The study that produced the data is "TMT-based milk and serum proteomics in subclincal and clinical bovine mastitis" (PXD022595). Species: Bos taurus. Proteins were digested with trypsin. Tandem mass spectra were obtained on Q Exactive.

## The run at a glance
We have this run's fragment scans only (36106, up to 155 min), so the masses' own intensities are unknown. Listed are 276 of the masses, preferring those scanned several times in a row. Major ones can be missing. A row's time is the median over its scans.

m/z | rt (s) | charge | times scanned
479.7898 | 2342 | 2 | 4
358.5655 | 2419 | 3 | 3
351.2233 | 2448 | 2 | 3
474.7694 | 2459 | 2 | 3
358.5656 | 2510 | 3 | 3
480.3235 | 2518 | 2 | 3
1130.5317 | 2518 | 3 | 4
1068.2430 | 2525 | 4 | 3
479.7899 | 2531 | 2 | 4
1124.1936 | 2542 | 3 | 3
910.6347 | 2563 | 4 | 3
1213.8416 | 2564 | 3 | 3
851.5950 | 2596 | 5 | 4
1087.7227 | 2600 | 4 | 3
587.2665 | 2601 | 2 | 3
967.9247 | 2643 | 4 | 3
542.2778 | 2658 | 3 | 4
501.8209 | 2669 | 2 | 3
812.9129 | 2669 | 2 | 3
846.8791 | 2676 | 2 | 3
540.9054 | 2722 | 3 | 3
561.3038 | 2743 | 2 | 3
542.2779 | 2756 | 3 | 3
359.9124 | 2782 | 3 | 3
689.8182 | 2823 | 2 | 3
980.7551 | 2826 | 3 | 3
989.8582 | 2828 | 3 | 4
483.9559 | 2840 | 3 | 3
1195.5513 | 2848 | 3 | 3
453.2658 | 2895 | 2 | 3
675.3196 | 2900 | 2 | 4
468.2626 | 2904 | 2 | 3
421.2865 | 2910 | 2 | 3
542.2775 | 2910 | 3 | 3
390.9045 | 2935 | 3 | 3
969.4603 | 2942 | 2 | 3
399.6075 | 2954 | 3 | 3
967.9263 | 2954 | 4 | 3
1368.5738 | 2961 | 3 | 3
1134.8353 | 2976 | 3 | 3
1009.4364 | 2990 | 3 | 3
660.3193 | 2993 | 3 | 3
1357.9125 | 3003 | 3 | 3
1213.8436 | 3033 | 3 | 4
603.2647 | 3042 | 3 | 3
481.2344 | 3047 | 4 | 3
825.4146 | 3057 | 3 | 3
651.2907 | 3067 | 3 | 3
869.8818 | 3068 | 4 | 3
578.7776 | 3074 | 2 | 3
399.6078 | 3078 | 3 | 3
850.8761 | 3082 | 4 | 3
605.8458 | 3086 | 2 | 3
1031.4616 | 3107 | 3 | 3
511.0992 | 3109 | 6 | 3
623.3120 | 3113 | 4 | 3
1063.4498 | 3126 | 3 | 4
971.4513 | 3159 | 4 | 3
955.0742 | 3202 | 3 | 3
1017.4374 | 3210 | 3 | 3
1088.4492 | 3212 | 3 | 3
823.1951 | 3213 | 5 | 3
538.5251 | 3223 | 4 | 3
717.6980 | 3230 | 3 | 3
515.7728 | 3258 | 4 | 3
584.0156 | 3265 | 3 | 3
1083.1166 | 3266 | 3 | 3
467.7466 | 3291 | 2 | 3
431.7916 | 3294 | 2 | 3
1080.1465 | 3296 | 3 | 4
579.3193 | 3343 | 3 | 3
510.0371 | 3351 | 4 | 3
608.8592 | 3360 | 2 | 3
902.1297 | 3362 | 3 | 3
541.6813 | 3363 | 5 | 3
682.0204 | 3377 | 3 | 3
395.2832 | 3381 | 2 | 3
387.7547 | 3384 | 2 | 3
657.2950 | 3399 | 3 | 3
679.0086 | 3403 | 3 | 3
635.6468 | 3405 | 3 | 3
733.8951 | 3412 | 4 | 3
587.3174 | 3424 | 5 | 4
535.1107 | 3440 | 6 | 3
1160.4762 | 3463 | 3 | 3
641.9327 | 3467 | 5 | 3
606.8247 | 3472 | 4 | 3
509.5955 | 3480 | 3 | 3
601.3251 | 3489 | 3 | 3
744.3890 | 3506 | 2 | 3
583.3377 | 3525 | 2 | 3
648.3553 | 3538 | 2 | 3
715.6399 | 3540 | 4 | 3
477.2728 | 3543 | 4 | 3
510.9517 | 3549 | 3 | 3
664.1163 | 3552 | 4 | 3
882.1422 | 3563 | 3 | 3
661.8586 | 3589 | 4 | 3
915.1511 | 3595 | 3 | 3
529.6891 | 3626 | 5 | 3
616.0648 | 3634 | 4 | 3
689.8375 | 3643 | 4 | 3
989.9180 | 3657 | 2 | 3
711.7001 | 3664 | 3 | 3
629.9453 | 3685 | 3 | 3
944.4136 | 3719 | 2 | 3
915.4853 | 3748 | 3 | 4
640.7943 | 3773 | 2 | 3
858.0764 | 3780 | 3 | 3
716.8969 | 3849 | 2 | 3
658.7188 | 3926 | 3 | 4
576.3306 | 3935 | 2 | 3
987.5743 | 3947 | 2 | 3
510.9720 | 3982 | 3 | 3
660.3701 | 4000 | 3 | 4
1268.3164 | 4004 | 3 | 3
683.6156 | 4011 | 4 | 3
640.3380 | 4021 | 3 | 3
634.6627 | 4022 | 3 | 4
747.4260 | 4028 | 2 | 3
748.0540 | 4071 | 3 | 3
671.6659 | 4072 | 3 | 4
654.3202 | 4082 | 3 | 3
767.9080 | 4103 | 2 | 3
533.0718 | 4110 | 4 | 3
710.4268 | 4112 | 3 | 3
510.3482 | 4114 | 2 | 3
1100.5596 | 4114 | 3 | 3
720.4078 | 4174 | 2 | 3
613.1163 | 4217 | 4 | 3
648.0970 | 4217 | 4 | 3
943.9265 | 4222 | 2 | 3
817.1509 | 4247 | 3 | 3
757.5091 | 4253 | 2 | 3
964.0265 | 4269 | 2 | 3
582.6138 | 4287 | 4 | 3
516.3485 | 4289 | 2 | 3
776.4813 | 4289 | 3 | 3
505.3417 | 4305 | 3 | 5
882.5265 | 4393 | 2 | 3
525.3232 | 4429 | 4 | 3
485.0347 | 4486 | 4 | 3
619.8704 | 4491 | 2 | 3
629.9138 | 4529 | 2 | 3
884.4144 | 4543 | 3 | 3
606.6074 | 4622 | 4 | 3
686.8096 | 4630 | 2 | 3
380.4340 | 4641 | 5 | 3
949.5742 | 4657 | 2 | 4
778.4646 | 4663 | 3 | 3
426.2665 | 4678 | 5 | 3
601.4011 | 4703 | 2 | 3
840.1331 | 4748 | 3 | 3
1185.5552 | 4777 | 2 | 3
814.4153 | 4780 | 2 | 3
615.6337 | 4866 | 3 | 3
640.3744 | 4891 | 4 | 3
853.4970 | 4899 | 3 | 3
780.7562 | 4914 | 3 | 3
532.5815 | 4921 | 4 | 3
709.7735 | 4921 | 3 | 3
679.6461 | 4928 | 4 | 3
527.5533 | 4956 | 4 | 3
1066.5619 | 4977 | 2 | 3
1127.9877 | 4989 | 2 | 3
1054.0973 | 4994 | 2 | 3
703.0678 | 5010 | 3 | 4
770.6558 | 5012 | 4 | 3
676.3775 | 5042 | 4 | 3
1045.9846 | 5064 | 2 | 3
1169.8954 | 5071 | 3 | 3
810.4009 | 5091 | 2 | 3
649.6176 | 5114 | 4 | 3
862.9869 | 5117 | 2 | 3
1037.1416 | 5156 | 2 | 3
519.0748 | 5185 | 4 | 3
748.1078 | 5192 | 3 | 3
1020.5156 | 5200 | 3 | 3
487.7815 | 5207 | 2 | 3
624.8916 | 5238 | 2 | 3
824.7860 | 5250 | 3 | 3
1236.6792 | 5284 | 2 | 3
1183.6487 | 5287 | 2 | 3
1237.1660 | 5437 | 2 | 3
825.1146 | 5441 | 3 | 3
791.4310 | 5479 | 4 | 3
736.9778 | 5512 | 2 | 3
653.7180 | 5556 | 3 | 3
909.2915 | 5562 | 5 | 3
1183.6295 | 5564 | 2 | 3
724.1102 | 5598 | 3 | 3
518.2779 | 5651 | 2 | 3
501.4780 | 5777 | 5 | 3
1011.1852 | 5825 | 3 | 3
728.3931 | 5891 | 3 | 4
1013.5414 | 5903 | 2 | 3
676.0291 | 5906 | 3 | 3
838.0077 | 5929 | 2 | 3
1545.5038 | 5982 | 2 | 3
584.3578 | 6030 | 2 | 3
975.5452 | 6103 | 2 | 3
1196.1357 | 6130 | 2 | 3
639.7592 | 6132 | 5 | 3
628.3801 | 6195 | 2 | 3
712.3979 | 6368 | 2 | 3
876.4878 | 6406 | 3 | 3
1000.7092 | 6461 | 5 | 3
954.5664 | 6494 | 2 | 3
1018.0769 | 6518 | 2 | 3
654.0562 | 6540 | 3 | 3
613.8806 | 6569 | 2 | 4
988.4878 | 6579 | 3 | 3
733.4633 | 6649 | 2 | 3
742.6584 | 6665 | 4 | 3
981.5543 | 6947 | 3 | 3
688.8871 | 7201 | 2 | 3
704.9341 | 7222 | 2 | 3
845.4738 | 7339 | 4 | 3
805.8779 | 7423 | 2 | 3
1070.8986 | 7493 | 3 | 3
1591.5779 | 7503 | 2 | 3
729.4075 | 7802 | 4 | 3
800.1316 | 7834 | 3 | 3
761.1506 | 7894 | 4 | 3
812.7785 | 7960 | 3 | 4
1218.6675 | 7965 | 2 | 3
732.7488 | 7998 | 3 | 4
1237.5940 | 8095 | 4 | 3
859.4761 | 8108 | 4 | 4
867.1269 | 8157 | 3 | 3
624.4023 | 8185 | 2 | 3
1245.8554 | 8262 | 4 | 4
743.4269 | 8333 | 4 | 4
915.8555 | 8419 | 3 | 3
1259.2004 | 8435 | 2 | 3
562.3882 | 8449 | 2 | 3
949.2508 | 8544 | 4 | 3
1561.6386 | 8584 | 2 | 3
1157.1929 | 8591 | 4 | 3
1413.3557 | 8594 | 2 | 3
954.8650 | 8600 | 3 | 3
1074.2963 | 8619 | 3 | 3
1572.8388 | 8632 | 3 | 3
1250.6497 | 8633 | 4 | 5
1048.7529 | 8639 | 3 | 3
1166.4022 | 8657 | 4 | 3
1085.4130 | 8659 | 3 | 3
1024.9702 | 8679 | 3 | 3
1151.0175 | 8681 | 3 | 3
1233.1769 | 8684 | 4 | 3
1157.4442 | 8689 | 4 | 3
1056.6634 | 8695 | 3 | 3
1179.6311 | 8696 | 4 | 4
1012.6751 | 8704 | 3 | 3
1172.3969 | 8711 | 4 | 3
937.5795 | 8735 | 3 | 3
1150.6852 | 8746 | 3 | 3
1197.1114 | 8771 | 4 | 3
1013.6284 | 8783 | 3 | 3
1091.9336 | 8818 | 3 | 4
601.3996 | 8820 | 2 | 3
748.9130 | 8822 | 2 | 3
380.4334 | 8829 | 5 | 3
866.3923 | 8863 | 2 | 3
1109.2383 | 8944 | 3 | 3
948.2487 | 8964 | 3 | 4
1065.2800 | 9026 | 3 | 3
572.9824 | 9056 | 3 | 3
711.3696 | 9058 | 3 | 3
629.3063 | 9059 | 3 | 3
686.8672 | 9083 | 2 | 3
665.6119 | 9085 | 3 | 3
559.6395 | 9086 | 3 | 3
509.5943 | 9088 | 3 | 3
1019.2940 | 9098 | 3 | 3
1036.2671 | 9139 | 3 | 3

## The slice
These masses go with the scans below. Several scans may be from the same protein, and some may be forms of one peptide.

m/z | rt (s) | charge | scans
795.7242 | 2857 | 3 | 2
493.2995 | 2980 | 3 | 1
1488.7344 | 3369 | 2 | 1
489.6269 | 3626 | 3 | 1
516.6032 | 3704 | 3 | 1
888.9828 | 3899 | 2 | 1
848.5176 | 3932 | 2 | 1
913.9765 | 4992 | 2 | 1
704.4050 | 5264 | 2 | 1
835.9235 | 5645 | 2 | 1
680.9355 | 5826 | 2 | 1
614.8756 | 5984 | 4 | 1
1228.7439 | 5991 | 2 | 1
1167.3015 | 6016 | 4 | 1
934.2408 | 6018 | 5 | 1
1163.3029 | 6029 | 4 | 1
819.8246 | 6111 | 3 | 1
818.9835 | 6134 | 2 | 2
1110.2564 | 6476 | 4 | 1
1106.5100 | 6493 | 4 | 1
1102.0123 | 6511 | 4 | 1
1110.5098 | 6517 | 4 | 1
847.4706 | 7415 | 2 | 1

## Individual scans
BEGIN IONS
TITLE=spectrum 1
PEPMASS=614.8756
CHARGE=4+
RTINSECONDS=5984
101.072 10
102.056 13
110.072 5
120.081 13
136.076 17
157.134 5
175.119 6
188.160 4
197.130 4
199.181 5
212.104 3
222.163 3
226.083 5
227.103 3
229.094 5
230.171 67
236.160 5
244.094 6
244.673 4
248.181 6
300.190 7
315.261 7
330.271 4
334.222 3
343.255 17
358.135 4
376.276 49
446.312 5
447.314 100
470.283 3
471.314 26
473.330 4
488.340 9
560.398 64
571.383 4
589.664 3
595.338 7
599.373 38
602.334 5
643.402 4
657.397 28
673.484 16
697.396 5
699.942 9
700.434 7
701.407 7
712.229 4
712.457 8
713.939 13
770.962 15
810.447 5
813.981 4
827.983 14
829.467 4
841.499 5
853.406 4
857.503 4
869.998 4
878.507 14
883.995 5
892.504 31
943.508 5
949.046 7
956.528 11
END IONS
Marked peaks:
ion	m/z
y1+	376.276
y2+	447.314
y3+	560.398
y4+	673.484
b1+	343.255
b2+	471.314
b3+	599.373
b4+	712.457
b5+	841.499
b6+	956.528
b7++	657.397
b8++	713.939
b9++	770.962
b10++	827.983
b11++	892.504
b12++	949.046
b11-NH3++	883.995
a1+	315.261
a3+	571.383
int(NE-H2O)	226.083
int(NN)	229.094
int(NE)	244.094
int(NNE)	358.135
int(EDK(tmt))	602.334
imm Q	101.072
imm E	102.056
intact tag	230.171
First choice: (tmt)-LQQLEDK(tmt)LNNELLAK(tmt)
Probability correct: 0.99
From: Alpha-1-antiproteinase (SERPINA1, P34955)

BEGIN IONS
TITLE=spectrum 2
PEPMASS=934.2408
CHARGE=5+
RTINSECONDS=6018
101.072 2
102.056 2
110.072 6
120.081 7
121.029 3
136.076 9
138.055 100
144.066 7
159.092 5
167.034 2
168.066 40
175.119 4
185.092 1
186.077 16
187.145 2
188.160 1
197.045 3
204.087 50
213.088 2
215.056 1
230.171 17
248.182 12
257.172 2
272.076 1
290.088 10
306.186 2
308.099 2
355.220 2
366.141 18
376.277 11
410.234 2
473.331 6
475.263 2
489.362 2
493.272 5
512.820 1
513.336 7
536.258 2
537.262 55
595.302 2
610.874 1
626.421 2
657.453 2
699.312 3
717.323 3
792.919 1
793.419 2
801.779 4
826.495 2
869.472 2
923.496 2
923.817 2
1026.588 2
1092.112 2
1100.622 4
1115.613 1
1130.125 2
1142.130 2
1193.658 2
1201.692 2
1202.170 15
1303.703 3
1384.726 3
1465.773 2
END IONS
Marked peaks:
ion	m/z
y1+	376.277
y2+	513.336
y2++	257.172
y3+	626.421
y5+	826.495
y7+	1026.588
oxonium HexNAc fragment	138.055
oxonium HexNAc fragment	144.066
oxonium HexNAc-2H2O	168.066
oxonium HexNAc-H2O	186.077
oxonium HexNAc	204.087
oxonium HexHexNAc	366.141
Y1+++	801.779
Y2+++	869.472
Y3+++	923.496
Y0++	1100.622
Y1++	1202.170
Y2++	1303.703
Y3++	1384.726
imm E	102.056
imm H	110.072
imm F	120.081
intact tag	230.171
First choice: (tmt)-GLGFNLTELAEAEIHK(tmt), glycosylated (about 2467 Da of glycan, composition uncertain)
Probability correct: 0.90
From: Alpha-1-antiproteinase (SERPINA1, P34955)

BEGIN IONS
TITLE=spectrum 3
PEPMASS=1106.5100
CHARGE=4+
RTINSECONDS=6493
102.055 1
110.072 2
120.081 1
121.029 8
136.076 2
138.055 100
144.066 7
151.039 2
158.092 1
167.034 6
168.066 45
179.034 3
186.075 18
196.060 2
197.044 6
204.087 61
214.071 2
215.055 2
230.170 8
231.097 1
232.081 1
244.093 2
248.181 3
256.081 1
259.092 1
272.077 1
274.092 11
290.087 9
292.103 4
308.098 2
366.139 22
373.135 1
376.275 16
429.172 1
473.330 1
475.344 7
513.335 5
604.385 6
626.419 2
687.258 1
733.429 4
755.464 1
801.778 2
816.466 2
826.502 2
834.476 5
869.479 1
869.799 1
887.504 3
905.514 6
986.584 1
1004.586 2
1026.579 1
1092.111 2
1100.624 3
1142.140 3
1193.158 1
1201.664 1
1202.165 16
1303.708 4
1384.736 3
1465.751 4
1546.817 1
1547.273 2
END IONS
Marked peaks:
ion	m/z
y1+	376.275
y2+	513.335
y3+	626.419
y4+	755.464
y5+	826.502
y7+	1026.579
oxonium HexNAc fragment	138.055
oxonium HexNAc fragment	144.066
oxonium HexNAc-2H2O	168.066
oxonium HexNAc-H2O	186.075
oxonium HexNAc	204.087
oxonium NeuAc-H2O	274.092
oxonium NeuGc-H2O	290.087
oxonium NeuAc	292.103
oxonium NeuGc	308.098
oxonium HexHexNAc	366.139
Y1+++	801.778
Y2+++	869.479
Y0++	1100.624
Y1++	1202.165
Y2++	1303.708
Y3++	1384.736
Y4++	1465.751
int(TE)	231.097
imm E	102.055
imm H	110.072
imm F	120.081
intact tag	230.170
First choice: (tmt)-GLGFN(HexNAc4Hex5NeuAc1NeuGc1)LTELAEAEIHK(tmt) isolated at M+2
Probability correct: 0.90
From: Alpha-1-antiproteinase (SERPINA1, P34955)

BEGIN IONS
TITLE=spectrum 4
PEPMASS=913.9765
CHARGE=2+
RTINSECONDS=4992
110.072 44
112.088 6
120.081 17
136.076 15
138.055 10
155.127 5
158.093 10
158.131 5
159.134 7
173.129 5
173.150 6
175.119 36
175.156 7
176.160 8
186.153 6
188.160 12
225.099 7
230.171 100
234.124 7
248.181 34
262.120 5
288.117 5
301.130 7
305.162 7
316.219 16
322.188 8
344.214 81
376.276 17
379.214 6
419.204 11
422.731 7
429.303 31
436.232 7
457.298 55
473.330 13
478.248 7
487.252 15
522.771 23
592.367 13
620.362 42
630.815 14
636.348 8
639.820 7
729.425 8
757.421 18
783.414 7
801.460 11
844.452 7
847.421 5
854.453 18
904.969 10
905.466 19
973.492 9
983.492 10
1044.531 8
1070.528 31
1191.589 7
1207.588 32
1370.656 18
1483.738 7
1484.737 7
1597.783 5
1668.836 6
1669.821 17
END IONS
Marked peaks:
ion	m/z
y1+	175.119
y2+	322.188
y3+	436.232
y5+	636.348
y6+	783.414
y7+	854.453
y8+	983.492
y9+	1070.528
y10+	1207.588
y11+	1370.656
y12+	1483.738
b1+	344.214
b2+	457.298
b3+	620.362
b4+	757.421
b5+	844.452
b6+	973.492
b6++	487.252
b7+	1044.531
b7++	522.771
b9++	639.820
y1-NH3+	158.093
y2-NH3+	305.162
y3-NH3+	419.204
b6-H2O++	478.248
b9-H2O++	630.815
a1+	316.219
a2+	429.303
a3+	592.367
a4+	729.425
parent-H2O++	904.969
parent-NH3++	905.466
int(HS)	225.099
int(NF-CO)	234.124
int(NF)	262.120
int(SEA)	288.117
int(YH)	301.130
imm H	110.072
imm R-NH3	112.088
imm F	120.081
imm Y	136.076
intact tag	230.171
y12+ isotope	1484.737
First choice: (tmt)-NLYHSEAFSINFR
Probability correct: 0.99
From: Alpha-1-antiproteinase (SERPINA1, P34955)

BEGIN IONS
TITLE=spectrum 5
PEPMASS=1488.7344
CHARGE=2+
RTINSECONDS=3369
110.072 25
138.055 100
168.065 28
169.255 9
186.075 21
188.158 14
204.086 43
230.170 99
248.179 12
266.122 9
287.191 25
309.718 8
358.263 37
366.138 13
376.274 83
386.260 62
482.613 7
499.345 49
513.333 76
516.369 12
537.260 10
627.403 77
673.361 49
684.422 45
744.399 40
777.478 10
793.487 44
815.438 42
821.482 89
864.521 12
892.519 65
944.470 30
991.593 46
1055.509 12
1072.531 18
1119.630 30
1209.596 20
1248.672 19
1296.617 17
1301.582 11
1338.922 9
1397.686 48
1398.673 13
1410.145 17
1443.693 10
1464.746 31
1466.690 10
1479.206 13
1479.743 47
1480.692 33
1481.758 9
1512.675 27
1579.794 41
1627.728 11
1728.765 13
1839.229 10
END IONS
Marked peaks:
ion	m/z
y1+	376.274
y2+	513.333
y3+	673.361
y4+	744.399
y5+	815.438
y6+	944.470
y7+	1072.531
y8+	1209.596
y9+	1296.617
y10+	1397.686
y12+	1627.728
y13+	1728.765
b1+	287.191
b2+	386.260
b3+	499.345
b4+	627.403
b5+	684.422
b6+	821.482
b7+	892.519
b8+	991.593
b9+	1119.630
b10+	1248.672
b12+	1464.746
b13+	1579.794
y7-NH3+	1055.509
a2+	358.263
a6+	793.487
a7+	864.521
parent-H2O++	1479.743
int(HQ)	266.122
imm H	110.072
intact tag	230.170
First choice: (tmt)-GVLQGHAVQETDDTSHQEAAC(cam)HK(tmt)
Probability correct: 0.99
From: Alpha-1-antiproteinase (SERPINA1, P34955)

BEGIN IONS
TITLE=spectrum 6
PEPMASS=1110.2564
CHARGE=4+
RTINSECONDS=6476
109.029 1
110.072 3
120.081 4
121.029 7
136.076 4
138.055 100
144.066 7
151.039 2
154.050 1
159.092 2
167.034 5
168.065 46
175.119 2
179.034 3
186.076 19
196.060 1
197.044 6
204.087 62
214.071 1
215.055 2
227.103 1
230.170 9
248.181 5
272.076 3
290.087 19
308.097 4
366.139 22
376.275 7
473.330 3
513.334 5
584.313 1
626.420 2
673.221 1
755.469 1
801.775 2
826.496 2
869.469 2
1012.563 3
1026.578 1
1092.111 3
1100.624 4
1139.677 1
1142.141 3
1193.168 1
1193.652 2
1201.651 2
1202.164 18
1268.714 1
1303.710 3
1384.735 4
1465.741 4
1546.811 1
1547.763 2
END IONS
Marked peaks:
ion	m/z
y1+	376.275
y2+	513.334
y3+	626.420
y4+	755.469
y5+	826.496
y7+	1026.578
y8+	1139.677
y9+	1268.714
oxonium HexNAc fragment	138.055
oxonium HexNAc fragment	144.066
oxonium HexNAc-2H2O	168.065
oxonium HexNAc-H2O	186.076
oxonium HexNAc	204.087
oxonium NeuGc-H2O	290.087
oxonium NeuGc	308.097
oxonium HexHexNAc	366.139
Y1+++	801.775
Y2+++	869.469
Y0++	1100.624
Y1++	1202.164
Y2++	1303.710
Y3++	1384.735
Y4++	1465.741
Y5++	1546.811
imm H	110.072
imm F	120.081
intact tag	230.170
First choice: (tmt)-GLGFN(HexNAc4Hex5NeuGc2)LTELAEAEIHK(tmt) isolated at M+1
Probability correct: 0.90
From: Alpha-1-antiproteinase (SERPINA1, P34955)

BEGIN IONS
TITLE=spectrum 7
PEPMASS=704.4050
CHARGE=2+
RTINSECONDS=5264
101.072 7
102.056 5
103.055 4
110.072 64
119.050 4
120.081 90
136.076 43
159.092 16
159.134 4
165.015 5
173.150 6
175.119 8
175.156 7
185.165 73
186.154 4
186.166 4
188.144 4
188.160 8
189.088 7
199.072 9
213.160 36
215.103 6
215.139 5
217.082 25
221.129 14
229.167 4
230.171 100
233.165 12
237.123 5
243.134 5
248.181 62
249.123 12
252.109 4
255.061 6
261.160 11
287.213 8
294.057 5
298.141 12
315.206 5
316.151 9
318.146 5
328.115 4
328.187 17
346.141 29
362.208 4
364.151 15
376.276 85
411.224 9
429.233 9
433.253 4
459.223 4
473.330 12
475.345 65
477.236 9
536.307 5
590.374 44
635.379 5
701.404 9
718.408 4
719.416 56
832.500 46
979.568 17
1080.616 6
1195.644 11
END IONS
Marked peaks:
ion	m/z
y1+	376.276
y2+	475.345
y3+	590.374
y4+	719.416
y5+	832.500
y6+	979.568
y7+	1080.616
y8+	1195.644
b2+	213.160
b3+	328.187
b4+	429.233
y4-H2O+	701.404
b4-H2O+	411.224
a2+	185.165
int(DT-CO)	189.088
int(DT-H2O)	199.072
int(VD)	215.103
int(LE-CO)	215.139
int(DT)	217.082
int(TF-CO)	221.129
int(FL-CO)	233.165
int(LE)	243.134
int(TF)	249.123
int(FL)	261.160
int(VDT-H2O)	298.141
int(VDT)	316.151
int(DTF-H2O)	346.141
int(TFL)	362.208
int(DTF)	364.151
int(DTFL)	477.236
imm E	102.056
imm F	120.081
intact tag	230.171
a2+ isotope	186.166
First choice: LVDTFLEDVK(tmt)
Probability correct: 0.99
From: Alpha-1-antiproteinase (SERPINA1, P34955)

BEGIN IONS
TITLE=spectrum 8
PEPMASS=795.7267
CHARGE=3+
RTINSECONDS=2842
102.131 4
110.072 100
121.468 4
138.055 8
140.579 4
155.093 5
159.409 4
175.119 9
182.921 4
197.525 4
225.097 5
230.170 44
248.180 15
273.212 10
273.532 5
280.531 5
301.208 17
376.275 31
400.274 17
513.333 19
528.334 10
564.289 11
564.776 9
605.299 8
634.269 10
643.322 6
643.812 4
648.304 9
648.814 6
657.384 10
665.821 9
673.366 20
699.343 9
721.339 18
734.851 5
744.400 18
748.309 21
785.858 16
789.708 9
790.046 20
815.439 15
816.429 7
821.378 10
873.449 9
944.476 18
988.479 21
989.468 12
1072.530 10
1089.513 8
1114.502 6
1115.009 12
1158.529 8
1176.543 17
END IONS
Relative to scan 5, the neutral mass is about 591.30 Da lighter. Recurring here: that scan's y1+, y2+, y3+, y4+, y5+, y6+ and y7+. Moved by the same mass: scan 5's b9+ to 528.334 (b3+ here), b10+ to 657.384 (b4+ here), b12+ to 873.449 (b6+ here), b13+ to 988.479 (b7+ here).
Marked peaks:
ion	m/z
y1+	376.275
y2+	513.333
y3+	673.366
y4+	744.400
y5+	815.439
y6+	944.476
y7+	1072.530
y8++	605.299
y9++	648.814
y10++	699.343
b1+	301.208
b2+	400.274
b3+	528.334
b4+	657.384
b6+	873.449
b7+	988.479
b8+	1089.513
b9+	1176.543
b11++	721.339
b12++	785.858
b13++	821.378
b9-H2O+	1158.529
b10-H2O++	648.304
a1+	273.212
parent-H2O+++	789.708
parent-NH3+++	790.046
int(SH)	225.097
imm H	110.072
intact tag	230.170
First choice: (tmt)-AVQETDDTSHQEAAC(cam)HK(tmt)
Probability correct: 0.99
From: Alpha-1-antiproteinase (SERPINA1, P34955)

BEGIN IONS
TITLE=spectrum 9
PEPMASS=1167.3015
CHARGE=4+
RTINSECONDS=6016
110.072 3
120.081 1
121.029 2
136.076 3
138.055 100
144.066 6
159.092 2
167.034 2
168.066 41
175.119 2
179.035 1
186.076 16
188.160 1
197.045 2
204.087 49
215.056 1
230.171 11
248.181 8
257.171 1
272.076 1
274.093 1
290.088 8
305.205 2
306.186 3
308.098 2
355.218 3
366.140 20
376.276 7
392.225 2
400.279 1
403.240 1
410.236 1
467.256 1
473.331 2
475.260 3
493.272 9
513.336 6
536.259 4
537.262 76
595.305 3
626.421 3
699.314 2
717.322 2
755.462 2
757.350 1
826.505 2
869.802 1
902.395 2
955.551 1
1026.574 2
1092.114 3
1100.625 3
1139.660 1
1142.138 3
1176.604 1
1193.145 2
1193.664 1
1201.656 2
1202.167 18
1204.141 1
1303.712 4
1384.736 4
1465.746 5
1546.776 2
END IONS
Marked peaks:
ion	m/z
y1+	376.276
y2+	513.336
y2++	257.171
y3+	626.421
y4+	755.462
y5+	826.505
y6+	955.551
y7+	1026.574
y8+	1139.660
b2+	400.279
y3-NH3++	305.205
oxonium HexNAc fragment	138.055
oxonium HexNAc fragment	144.066
oxonium HexNAc-2H2O	168.066
oxonium HexNAc-H2O	186.076
oxonium HexNAc	204.087
oxonium NeuAc-H2O	274.093
oxonium HexHexNAc	366.140
Y0++	1100.625
Y1++	1202.167
Y2++	1303.712
Y3++	1384.736
Y4++	1465.746
Y5++	1546.776
imm H	110.072
imm F	120.081
intact tag	230.171
First choice: (tmt)-GLGFNLTELAEAEIHK(tmt) plus an N-glycan near 2466 Da; its composition is open
Probability correct: 0.90
From: Alpha-1-antiproteinase (SERPINA1, P34955)

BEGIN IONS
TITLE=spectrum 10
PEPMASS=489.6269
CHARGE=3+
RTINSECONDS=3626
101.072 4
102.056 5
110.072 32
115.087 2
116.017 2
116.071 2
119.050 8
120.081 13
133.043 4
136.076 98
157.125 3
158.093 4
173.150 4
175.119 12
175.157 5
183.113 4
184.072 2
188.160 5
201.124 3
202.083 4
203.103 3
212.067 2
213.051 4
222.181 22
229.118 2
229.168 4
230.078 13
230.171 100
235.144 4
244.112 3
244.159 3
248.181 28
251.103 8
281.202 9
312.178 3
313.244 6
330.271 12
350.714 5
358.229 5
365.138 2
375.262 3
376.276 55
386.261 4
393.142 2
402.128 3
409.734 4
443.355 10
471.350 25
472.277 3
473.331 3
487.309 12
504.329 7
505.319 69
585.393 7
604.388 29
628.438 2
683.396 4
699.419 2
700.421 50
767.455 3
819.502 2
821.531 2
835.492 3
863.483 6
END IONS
Marked peaks:
ion	m/z
y1+	376.276
y2+	505.319
y3+	604.388
y4+	767.455
b2+	471.350
b3+	585.393
b4+	700.421
b4++	350.714
b5+	863.483
y2-H2O+	487.309
y2-H2O++	244.159
b4-NH3+	683.396
a1+	330.271
a2+	443.355
a5+	835.492
int(VE-CO)	201.124
int(ND-CO)	202.083
int(VE)	229.118
int(ND)	230.078
int(NDY)	393.142
imm E	102.056
imm Y	136.076
intact tag	230.171
First choice: K(tmt)INDYVEK(tmt)
Probability correct: 0.85
From: Alpha-1-antiproteinase (SERPINA1, P34955)

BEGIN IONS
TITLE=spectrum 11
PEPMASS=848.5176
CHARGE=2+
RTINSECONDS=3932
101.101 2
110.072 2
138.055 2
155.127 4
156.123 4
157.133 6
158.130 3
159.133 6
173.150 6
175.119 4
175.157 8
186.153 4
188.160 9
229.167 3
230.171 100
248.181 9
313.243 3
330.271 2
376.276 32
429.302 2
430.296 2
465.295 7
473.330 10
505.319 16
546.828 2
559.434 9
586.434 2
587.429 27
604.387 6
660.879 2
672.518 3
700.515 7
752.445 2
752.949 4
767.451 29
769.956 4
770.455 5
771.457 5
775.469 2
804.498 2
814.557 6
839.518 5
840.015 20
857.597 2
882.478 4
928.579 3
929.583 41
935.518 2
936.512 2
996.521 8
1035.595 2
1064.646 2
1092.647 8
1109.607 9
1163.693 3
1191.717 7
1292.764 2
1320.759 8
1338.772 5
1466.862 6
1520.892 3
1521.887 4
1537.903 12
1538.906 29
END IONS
Compared with scan 10, the neutral mass is about 229.16 Da heavier. Shared peaks include scan 10's y1+, y2+, y3+ and y4+. Shifted by that mass, divided by the ion's charge: scan 10's b2+ to 700.515, b3+ to 814.557, b4+ to 929.583, b4++ to 465.295, b5+ to 1092.647.
Marked peaks:
ion	m/z
y1+	376.276
y2+	505.319
y3+	604.387
y4+	767.451
y5+	882.478
y6+	996.521
y7+	1109.607
b1+	587.429
b2+	700.515
b3+	814.557
b4+	929.583
b4++	465.295
b5+	1092.647
b5++	546.828
b6+	1191.717
b7+	1320.759
b7++	660.879
a1+	559.434
a2+	672.518
a5+	1064.646
a7+	1292.764
parent-H2O++	839.518
intact tag	230.171
First choice: (tmt)-K(tmt)INDYVEK(tmt)
Probability correct: 0.99
From: Alpha-1-antiproteinase (SERPINA1, P34955)

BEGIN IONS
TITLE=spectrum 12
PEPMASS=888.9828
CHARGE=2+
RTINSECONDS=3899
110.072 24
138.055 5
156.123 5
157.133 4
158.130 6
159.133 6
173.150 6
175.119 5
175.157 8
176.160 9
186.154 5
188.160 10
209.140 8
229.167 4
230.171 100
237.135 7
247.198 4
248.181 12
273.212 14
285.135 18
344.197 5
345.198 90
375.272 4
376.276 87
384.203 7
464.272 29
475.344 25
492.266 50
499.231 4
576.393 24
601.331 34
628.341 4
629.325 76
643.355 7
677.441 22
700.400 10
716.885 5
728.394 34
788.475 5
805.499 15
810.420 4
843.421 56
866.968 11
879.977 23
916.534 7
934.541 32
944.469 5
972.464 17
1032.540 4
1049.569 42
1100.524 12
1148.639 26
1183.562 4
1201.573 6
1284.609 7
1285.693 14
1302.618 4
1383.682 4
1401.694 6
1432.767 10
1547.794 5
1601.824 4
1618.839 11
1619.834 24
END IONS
Marked peaks:
ion	m/z
y1+	376.276
y2+	475.344
y3+	576.393
y4+	677.441
y5+	805.499
y6+	934.541
y7+	1049.569
y8+	1148.639
y9+	1285.693
y9++	643.355
y10+	1432.767
y10++	716.885
b1+	345.198
b2+	492.266
b3+	629.325
b4+	728.394
b5+	843.421
b6+	972.464
b7+	1100.524
b8+	1201.573
b9+	1302.618
b10+	1401.694
y5-NH3+	788.475
y6-H2O+	916.534
y7-NH3+	1032.540
b8-H2O+	1183.562
b9-H2O+	1284.609
b10-H2O+	1383.682
a2+	464.272
a3+	601.331
a4+	700.400
a6+	944.469
parent-H2O++	879.977
int(HV-CO)	209.140
int(HV)	237.135
int(FH)	285.135
int(FHV)	384.203
int(FHVD)	499.231
imm H	110.072
intact tag	230.171
First choice: (tmt)-DFHVDEQTTVK(tmt)
Probability correct: 0.99
From: Alpha-1-antiproteinase (SERPINA1, P34955)

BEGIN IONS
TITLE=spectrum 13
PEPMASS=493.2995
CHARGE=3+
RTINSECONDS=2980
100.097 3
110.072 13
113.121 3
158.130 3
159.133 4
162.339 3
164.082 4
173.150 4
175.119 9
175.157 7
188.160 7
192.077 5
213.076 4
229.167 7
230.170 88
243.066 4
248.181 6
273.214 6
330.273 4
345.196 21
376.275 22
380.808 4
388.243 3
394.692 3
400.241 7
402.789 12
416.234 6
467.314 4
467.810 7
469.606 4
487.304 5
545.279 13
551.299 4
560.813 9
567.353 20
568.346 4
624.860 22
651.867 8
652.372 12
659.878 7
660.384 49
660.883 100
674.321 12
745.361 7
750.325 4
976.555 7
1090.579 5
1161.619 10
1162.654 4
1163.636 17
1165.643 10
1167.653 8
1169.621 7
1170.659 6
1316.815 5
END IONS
Marked peaks:
ion	m/z
y1+	376.275
y3++	402.789
y4++	467.314
y6++	567.353
b1+	345.196
b2+	416.234
b3+	545.279
b4+	674.321
b5+	745.361
a2+	388.243
parent-H2O+++	487.304
intact tag	230.170
First choice: (tmt)-DAEEAK(tmt)K(tmt)
Probability correct: 0.90
From: Alpha-1-antiproteinase (SERPINA1, P34955)

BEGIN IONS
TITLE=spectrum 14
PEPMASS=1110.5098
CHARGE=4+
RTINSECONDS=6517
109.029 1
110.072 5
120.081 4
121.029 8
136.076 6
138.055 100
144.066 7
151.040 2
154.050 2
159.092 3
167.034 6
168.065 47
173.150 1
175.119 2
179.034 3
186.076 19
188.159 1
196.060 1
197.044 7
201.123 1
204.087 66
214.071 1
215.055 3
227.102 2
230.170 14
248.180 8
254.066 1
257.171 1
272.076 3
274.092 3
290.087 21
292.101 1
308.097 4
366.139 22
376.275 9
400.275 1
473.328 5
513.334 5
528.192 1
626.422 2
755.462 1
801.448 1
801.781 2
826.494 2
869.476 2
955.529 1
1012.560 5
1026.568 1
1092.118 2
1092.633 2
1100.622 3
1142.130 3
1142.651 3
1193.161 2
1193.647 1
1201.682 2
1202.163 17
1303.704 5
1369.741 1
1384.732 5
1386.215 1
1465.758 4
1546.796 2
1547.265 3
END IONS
Marked peaks:
ion	m/z
y1+	376.275
y2+	513.334
y2++	257.171
y3+	626.422
y4+	755.462
y5+	826.494
y6+	955.529
y7+	1026.568
y10+	1369.741
b2+	400.275
oxonium HexNAc fragment	138.055
oxonium HexNAc fragment	144.066
oxonium HexNAc-2H2O	168.065
oxonium HexNAc-H2O	186.076
oxonium HexNAc	204.087
oxonium HexHexNAc	366.139
oxonium Hex2HexNAc	528.192
Y1+++	801.781
Y2+++	869.476
Y0++	1100.622
Y1++	1202.163
Y2++	1303.704
Y3++	1384.732
Y4++	1465.758
Y5++	1546.796
imm H	110.072
imm F	120.081
intact tag	230.170
First choice: (tmt)-GLGFNLTELAEAEIHK(tmt) plus an N-glycan near 2239 Da; its composition is open
Probability correct: 0.90
From: Alpha-1-antiproteinase (SERPINA1, P34955)

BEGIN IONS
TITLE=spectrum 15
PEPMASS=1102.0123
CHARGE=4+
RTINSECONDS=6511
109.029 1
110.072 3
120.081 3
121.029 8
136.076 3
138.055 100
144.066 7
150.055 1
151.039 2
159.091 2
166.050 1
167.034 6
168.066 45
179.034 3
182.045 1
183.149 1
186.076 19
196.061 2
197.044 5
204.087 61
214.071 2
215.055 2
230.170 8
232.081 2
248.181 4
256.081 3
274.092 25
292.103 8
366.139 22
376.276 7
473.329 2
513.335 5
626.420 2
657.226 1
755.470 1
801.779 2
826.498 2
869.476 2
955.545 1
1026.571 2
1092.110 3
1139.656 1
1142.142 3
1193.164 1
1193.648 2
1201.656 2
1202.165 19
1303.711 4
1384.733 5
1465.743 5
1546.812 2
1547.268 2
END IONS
Marked peaks:
ion	m/z
y1+	376.276
y2+	513.335
y3+	626.420
y4+	755.470
y5+	826.498
y6+	955.545
y7+	1026.571
y8+	1139.656
oxonium HexNAc fragment	138.055
oxonium HexNAc fragment	144.066
oxonium HexNAc-2H2O	168.066
oxonium HexNAc-H2O	186.076
oxonium HexNAc	204.087
oxonium NeuAc-H2O	274.092
oxonium NeuAc	292.103
oxonium HexHexNAc	366.139
oxonium HexHexNAcNeuAc	657.226
Y1+++	801.779
Y2+++	869.476
Y1++	1202.165
Y2++	1303.711
Y3++	1384.733
Y4++	1465.743
imm H	110.072
imm F	120.081
intact tag	230.170
First choice: (tmt)-GLGFN(HexNAc4Hex5NeuAc2)LTELAEAEIHK(tmt)
Probability correct: 0.90
From: Alpha-1-antiproteinase (SERPINA1, P34955)

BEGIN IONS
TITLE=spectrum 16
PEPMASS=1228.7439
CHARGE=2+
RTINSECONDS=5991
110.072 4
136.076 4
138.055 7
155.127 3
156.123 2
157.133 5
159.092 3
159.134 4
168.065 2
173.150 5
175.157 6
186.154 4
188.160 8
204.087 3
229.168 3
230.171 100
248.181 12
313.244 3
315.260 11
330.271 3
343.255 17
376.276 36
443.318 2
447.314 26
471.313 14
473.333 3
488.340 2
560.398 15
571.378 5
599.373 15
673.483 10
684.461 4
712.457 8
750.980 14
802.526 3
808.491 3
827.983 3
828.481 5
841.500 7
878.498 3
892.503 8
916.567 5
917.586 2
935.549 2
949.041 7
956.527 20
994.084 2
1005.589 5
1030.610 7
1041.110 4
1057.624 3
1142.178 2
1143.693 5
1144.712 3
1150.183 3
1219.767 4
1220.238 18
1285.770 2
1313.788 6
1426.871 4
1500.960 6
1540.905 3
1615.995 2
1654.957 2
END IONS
Same neutral mass as scan 1, at another charge and at about the same time. Shared peaks include scan 1's b6+, b10++, b11++, b12++, y1+, y2+, y3+ and y4+.
Marked peaks:
ion	m/z
y1+	376.276
y2+	447.314
y3+	560.398
y4+	673.483
y5+	802.526
y6+	916.567
y7+	1030.610
y8+	1143.693
y9+	1500.960
y9++	750.980
y10+	1615.995
y10++	808.491
y14++	1057.624
b1+	343.255
b2+	471.313
b3+	599.373
b4+	712.457
b5+	841.500
b6+	956.527
b7+	1313.788
b8+	1426.871
b9+	1540.905
b10+	1654.957
b10++	827.983
b11++	892.503
b12++	949.041
b13++	1005.589
b14++	1041.110
a1+	315.260
a2+	443.318
a3+	571.378
a4+	684.461
parent-NH3++	1220.238
intact tag	230.171
First choice: (tmt)-LQQLEDK(tmt)LNNELLAK(tmt)
Probability correct: 0.99
From: Alpha-1-antiproteinase (SERPINA1, P34955)

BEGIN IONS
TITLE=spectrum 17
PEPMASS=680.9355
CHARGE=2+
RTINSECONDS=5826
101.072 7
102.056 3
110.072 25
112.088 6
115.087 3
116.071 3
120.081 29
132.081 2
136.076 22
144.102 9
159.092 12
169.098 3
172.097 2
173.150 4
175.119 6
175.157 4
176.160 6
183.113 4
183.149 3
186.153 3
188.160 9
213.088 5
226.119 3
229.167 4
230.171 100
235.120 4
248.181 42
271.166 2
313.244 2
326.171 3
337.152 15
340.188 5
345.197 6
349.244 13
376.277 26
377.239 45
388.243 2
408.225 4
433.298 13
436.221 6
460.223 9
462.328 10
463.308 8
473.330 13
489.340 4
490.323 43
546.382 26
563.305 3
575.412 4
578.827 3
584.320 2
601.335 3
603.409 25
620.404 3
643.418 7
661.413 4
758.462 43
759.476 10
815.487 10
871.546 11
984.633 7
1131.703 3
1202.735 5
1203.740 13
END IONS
Marked peaks:
ion	m/z
y1+	376.277
y2+	433.298
y3+	546.382
y4+	661.413
y5+	758.462
y6+	871.546
y7+	984.633
b1+	377.239
b2+	490.323
b3+	603.409
b5+	815.487
a1+	349.244
a2+	462.328
a3+	575.412
int(PD)	213.088
int(LPD)	326.171
imm F	120.081
intact tag	230.171
First choice: (tmt)-FILPDLGK(tmt)
Probability correct: 0.99
From: Alpha-1-antiproteinase (SERPINA1, P34955)

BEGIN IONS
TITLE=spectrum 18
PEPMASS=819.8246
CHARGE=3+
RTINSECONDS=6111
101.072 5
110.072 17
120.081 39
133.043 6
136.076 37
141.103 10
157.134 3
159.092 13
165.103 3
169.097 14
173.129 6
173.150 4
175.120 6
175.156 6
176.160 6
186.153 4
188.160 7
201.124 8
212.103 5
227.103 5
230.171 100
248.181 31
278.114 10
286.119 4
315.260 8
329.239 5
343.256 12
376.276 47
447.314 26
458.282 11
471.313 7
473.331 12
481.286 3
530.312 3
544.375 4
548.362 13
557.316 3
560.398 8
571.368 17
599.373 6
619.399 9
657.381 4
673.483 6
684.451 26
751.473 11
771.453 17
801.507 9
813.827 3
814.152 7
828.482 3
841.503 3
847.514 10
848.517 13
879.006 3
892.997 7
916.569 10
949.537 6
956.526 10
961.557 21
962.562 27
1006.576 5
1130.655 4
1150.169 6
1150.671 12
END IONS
Relative to scan 1, the neutral mass is about 0.98 Da heavier. The peaks in common include that scan's b2+, b3+, b5+, b6+, y1+, y2+, y3+ and y4+. Moved by the same mass, divided by the ion's charge: that scan's b9++ to 771.453, b10++ to 828.482, b11++ to 892.997, b12++ to 949.537.
Marked peaks:
ion	m/z
y1+	376.276
y2+	447.314
y3+	560.398
y4+	673.483
y6+	916.569
y9++	751.473
b1+	343.256
b2+	471.313
b3+	599.373
b5+	841.503
b6+	956.526
b9++	771.453
b10++	828.482
b11++	892.997
b12++	949.537
a1+	315.260
parent-H2O+++	813.827
parent-NH3+++	814.152
imm Q	101.072
intact tag	230.171
First choice: (tmt)-LQQLEDK(tmt)LN(deam)NELLAK(tmt)
Probability correct: 0.98
From: Alpha-1-antiproteinase (SERPINA1, P34955)

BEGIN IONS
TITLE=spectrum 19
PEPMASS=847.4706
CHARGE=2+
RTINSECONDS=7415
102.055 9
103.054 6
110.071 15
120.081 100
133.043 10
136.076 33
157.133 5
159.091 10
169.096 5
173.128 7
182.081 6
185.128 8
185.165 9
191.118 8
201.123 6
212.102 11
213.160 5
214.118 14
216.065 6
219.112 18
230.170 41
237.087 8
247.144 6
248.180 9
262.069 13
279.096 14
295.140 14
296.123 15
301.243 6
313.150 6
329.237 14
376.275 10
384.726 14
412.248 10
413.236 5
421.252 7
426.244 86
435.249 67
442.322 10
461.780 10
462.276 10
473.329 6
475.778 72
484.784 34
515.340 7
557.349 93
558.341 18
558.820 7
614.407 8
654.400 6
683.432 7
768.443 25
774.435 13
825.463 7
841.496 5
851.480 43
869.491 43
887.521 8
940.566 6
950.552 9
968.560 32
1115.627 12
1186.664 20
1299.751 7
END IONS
Marked peaks:
ion	m/z
y1+	182.081
y2+	296.123
b1+	329.237
b2+	442.322
b3+	557.349
b4+	654.400
b5+	768.443
b6+	869.491
b7+	968.560
b8+	1115.627
b9+	1186.664
b10+	1299.751
y2-NH3+	279.096
b6-H2O+	851.480
b7-H2O+	950.552
a1+	301.243
a6+	841.496
a7+	940.566
int(AL-CO)	157.133
int(TV-CO)	173.128
int(AL)	185.128
int(LV-CO)	185.165
int(FA-CO)	191.118
int(TV)	201.123
int(PN)	212.102
int(LV)	213.160
int(VN)	214.118
int(FA)	219.112
int(VF)	247.144
int(PNT-H2O)	295.140
int(PNT)	313.150
imm F	120.081
imm Y	136.076
intact tag	230.170
First choice: (tmt)-VLDPNTVFALVNY
Probability correct: 0.99
From: Alpha-1-antiproteinase (SERPINA1, P34955)

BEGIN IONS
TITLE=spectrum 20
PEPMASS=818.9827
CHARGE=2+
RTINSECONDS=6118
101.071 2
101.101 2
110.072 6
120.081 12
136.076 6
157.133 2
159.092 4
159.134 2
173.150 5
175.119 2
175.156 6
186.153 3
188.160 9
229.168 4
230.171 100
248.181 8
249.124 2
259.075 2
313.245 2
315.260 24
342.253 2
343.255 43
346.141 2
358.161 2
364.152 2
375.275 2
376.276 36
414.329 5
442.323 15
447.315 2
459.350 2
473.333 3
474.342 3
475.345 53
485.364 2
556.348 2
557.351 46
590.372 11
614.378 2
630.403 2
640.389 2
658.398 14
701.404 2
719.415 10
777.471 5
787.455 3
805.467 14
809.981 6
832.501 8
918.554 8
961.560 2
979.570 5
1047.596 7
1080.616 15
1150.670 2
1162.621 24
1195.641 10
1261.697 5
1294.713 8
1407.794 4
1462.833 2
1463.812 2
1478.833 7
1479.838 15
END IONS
Against scan 7, this peptide measures about 229.16 Da heavier. Shared peaks include that scan's y1+, y2+, y3+, y4+, y5+, y6+, y7+ and y8+. Moved by the same mass: that scan's b2+ to 442.323, b3+ to 557.351, b4+ to 658.398.
Marked peaks:
ion	m/z
y1+	376.276
y2+	475.345
y3+	590.372
y4+	719.415
y5+	832.501
y6+	979.570
y7+	1080.616
y8+	1195.641
y9+	1294.713
b1+	343.255
b2+	442.323
b3+	557.351
b4+	658.398
b5+	805.467
b6+	918.554
b7+	1047.596
b8+	1162.621
b9+	1261.697
y4-H2O+	701.404
y6-H2O+	961.560
b4-H2O+	640.389
b5-H2O+	787.455
a1+	315.260
a2+	414.329
a4+	630.403
a5+	777.471
parent-H2O++	809.981
int(TF)	249.124
int(DTF-H2O)	346.141
int(LED)	358.161
int(DTF)	364.152
imm F	120.081
intact tag	230.171
First choice: (tmt)-LVDTFLEDVK(tmt)
Probability correct: 0.99
From: Alpha-1-antiproteinase (SERPINA1, P34955)

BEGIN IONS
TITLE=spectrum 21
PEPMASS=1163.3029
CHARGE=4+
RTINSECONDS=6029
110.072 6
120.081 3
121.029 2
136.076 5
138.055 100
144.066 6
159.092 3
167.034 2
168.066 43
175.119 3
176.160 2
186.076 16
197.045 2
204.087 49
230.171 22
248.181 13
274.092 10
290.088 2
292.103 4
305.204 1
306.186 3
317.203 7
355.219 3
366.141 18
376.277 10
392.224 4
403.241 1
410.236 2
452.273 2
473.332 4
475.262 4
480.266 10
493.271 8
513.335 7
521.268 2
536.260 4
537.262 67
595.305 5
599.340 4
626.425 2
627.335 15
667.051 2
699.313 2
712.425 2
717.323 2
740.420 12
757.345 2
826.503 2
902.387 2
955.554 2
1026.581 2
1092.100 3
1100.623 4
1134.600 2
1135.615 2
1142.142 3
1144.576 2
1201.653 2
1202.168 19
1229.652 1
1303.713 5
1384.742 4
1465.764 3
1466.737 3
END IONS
Marked peaks:
ion	m/z
y1+	376.277
y2+	513.335
y3+	626.425
y5+	826.503
y6+	955.554
y7+	1026.581
y3-NH3++	305.204
oxonium HexNAc fragment	138.055
oxonium HexNAc fragment	144.066
oxonium HexNAc-2H2O	168.066
oxonium HexNAc-H2O	186.076
oxonium HexNAc	204.087
oxonium NeuAc-H2O	274.092
oxonium NeuAc	292.103
oxonium HexHexNAc	366.141
Y0++	1100.623
Y1++	1202.168
Y2++	1303.713
Y3++	1384.742
Y4++	1465.764
imm H	110.072
imm F	120.081
intact tag	230.171
First choice: (tmt)-GLGFNLTELAEAEIHK(tmt) with an N-glycan of about 2450 Da, composition not settled
Probability correct: 0.90
From: Alpha-1-antiproteinase (SERPINA1, P34955)

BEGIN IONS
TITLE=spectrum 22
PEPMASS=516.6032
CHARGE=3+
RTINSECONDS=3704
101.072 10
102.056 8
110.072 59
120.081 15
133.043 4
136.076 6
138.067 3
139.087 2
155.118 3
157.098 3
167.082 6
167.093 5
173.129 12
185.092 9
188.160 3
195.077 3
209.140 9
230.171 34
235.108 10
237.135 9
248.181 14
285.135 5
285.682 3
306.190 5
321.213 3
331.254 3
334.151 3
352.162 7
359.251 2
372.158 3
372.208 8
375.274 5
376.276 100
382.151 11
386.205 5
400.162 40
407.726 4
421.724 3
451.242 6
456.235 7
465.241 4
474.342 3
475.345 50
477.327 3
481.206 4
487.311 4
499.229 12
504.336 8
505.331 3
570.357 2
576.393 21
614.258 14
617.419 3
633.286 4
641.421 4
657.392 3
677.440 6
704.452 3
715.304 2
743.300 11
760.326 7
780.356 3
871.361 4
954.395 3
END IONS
Relative to scan 12, the neutral mass is about 229.16 Da lighter. Recurring here: that scan's y1+, y2+, y3+ and y4+. Moved by the same mass: scan 12's b3+ to 400.162, b4+ to 499.229, b5+ to 614.258, b6+ to 743.300, b7+ to 871.361.
Marked peaks:
ion	m/z
y1+	376.276
y2+	475.345
y3+	576.393
y4+	677.440
b3+	400.162
b4+	499.229
b5+	614.258
b6+	743.300
b6++	372.158
b7+	871.361
y1-NH3+	359.251
b3-H2O+	382.151
b8-H2O+	954.395
a2+	235.108
a6+	715.304
int(HV-CO)	209.140
int(HV)	237.135
int(FH)	285.135
int(HVD)	352.162
int(HVDE)	481.206
imm Q	101.072
imm E	102.056
imm H	110.072
imm F	120.081
intact tag	230.171
First choice: DFHVDEQTTVK(tmt)
Probability correct: 0.99
From: Alpha-1-antiproteinase (SERPINA1, P34955)

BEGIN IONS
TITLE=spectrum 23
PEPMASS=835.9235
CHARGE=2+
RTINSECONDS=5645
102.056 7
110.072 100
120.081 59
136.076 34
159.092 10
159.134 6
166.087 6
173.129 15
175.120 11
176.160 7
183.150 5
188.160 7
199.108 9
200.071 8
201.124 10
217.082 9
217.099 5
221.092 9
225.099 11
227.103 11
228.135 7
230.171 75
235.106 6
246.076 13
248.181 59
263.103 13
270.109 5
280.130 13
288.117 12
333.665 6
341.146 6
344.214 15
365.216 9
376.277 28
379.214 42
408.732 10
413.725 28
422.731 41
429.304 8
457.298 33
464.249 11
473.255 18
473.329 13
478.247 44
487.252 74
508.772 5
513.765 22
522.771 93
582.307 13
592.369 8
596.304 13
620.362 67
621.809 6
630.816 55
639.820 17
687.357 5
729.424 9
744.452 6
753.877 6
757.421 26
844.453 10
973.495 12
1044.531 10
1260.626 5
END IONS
Compared with scan 4, this peptide measures about 156.11 Da lighter. Shared peaks include that scan's b3+, b4+, b5+, b6+, b6++, b7+, b7++ and b9++. Shifted by that mass: that scan's y2+ to 166.087 (y1+ here), y3+ to 280.130 (y2+ here).
Marked peaks:
ion	m/z
y1+	166.087
y2+	280.130
b1+	344.214
b2+	457.298
b3+	620.362
b4+	757.421
b5+	844.453
b6+	973.495
b6++	487.252
b7+	1044.531
b7++	522.771
b8++	596.304
b9++	639.820
y2-NH3+	263.103
b6-H2O++	478.247
b7-H2O++	513.765
b9-H2O+	1260.626
b9-H2O++	630.816
b10-H2O++	687.357
a2+	429.304
a3+	592.369
a4+	729.424
int(SI-CO)	173.129
int(SI)	201.124
int(SE)	217.082
int(HS)	225.099
int(IN)	228.135
int(SEA-H2O)	270.109
int(SEA)	288.117
imm E	102.056
imm H	110.072
imm F	120.081
imm Y	136.076
intact tag	230.171
First choice: (tmt)-NLYHSEAFSINF
Probability correct: 0.99
From: Alpha-1-antiproteinase (SERPINA1, P34955)

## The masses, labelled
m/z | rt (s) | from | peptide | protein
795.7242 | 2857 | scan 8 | (tmt)-AVQETDDTSHQEAAC(cam)HK(tmt) | SERPINA1
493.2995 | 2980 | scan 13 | (tmt)-DAEEAK(tmt)K(tmt) | SERPINA1
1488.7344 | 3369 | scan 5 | (tmt)-GVLQGHAVQETDDTSHQEAAC(cam)HK(tmt) | SERPINA1
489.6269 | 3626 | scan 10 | K(tmt)INDYVEK(tmt) | SERPINA1
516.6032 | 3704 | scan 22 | DFHVDEQTTVK(tmt) | SERPINA1
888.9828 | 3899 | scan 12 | (tmt)-DFHVDEQTTVK(tmt) | SERPINA1
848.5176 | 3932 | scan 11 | (tmt)-K(tmt)INDYVEK(tmt) | SERPINA1
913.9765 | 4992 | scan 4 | (tmt)-NLYHSEAFSINFR | SERPINA1
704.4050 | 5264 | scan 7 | LVDTFLEDVK(tmt) | SERPINA1
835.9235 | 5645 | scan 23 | (tmt)-NLYHSEAFSINF | SERPINA1
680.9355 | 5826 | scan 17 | (tmt)-FILPDLGK(tmt) | SERPINA1
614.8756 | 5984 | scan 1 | (tmt)-LQQLEDK(tmt)LNNELLAK(tmt) | SERPINA1
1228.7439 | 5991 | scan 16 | (tmt)-LQQLEDK(tmt)LNNELLAK(tmt) | SERPINA1
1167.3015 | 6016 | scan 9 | (tmt)-GLGFNLTELAEAEIHK(tmt), glycosylated (about 2466 Da of glycan, composition uncertain) | SERPINA1
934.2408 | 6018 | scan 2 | (tmt)-GLGFNLTELAEAEIHK(tmt) carrying about 2467 Da of N-glycan of unsettled composition | SERPINA1
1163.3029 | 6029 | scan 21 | (tmt)-GLGFNLTELAEAEIHK(tmt) plus an N-glycan near 2450 Da; its composition is open | SERPINA1
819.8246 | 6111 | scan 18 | (tmt)-LQQLEDK(tmt)LN(deam)NELLAK(tmt) | SERPINA1
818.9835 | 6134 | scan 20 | (tmt)-LVDTFLEDVK(tmt) | SERPINA1
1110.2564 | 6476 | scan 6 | (tmt)-GLGFN(HexNAc4Hex5NeuGc2)LTELAEAEIHK(tmt) isolated at M+1 | SERPINA1
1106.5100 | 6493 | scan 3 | (tmt)-GLGFN(HexNAc4Hex5NeuAc1NeuGc1)LTELAEAEIHK(tmt) isolated at M+2 | SERPINA1
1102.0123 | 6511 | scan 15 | (tmt)-GLGFN(HexNAc4Hex5NeuAc2)LTELAEAEIHK(tmt) | SERPINA1
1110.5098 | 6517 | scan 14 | (tmt)-GLGFNLTELAEAEIHK(tmt) plus an N-glycan near 2239 Da; its composition is open | SERPINA1
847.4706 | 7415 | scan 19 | (tmt)-VLDPNTVFALVNY | SERPINA1

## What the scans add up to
- Scans 1, 2, 3, 4, 5, 6, 7, 8, 9, 10, 11, 12, 13, 14, 15, 16, 17, 18, 19, 20, 21, 22 and 23: 12 peptides of Alpha-1-antiproteinase (SERPINA1, P34955). These scans cover residues 25-47, 101-116, 148-185, 197-209, 229-239 and 274-296 of its 416 residues.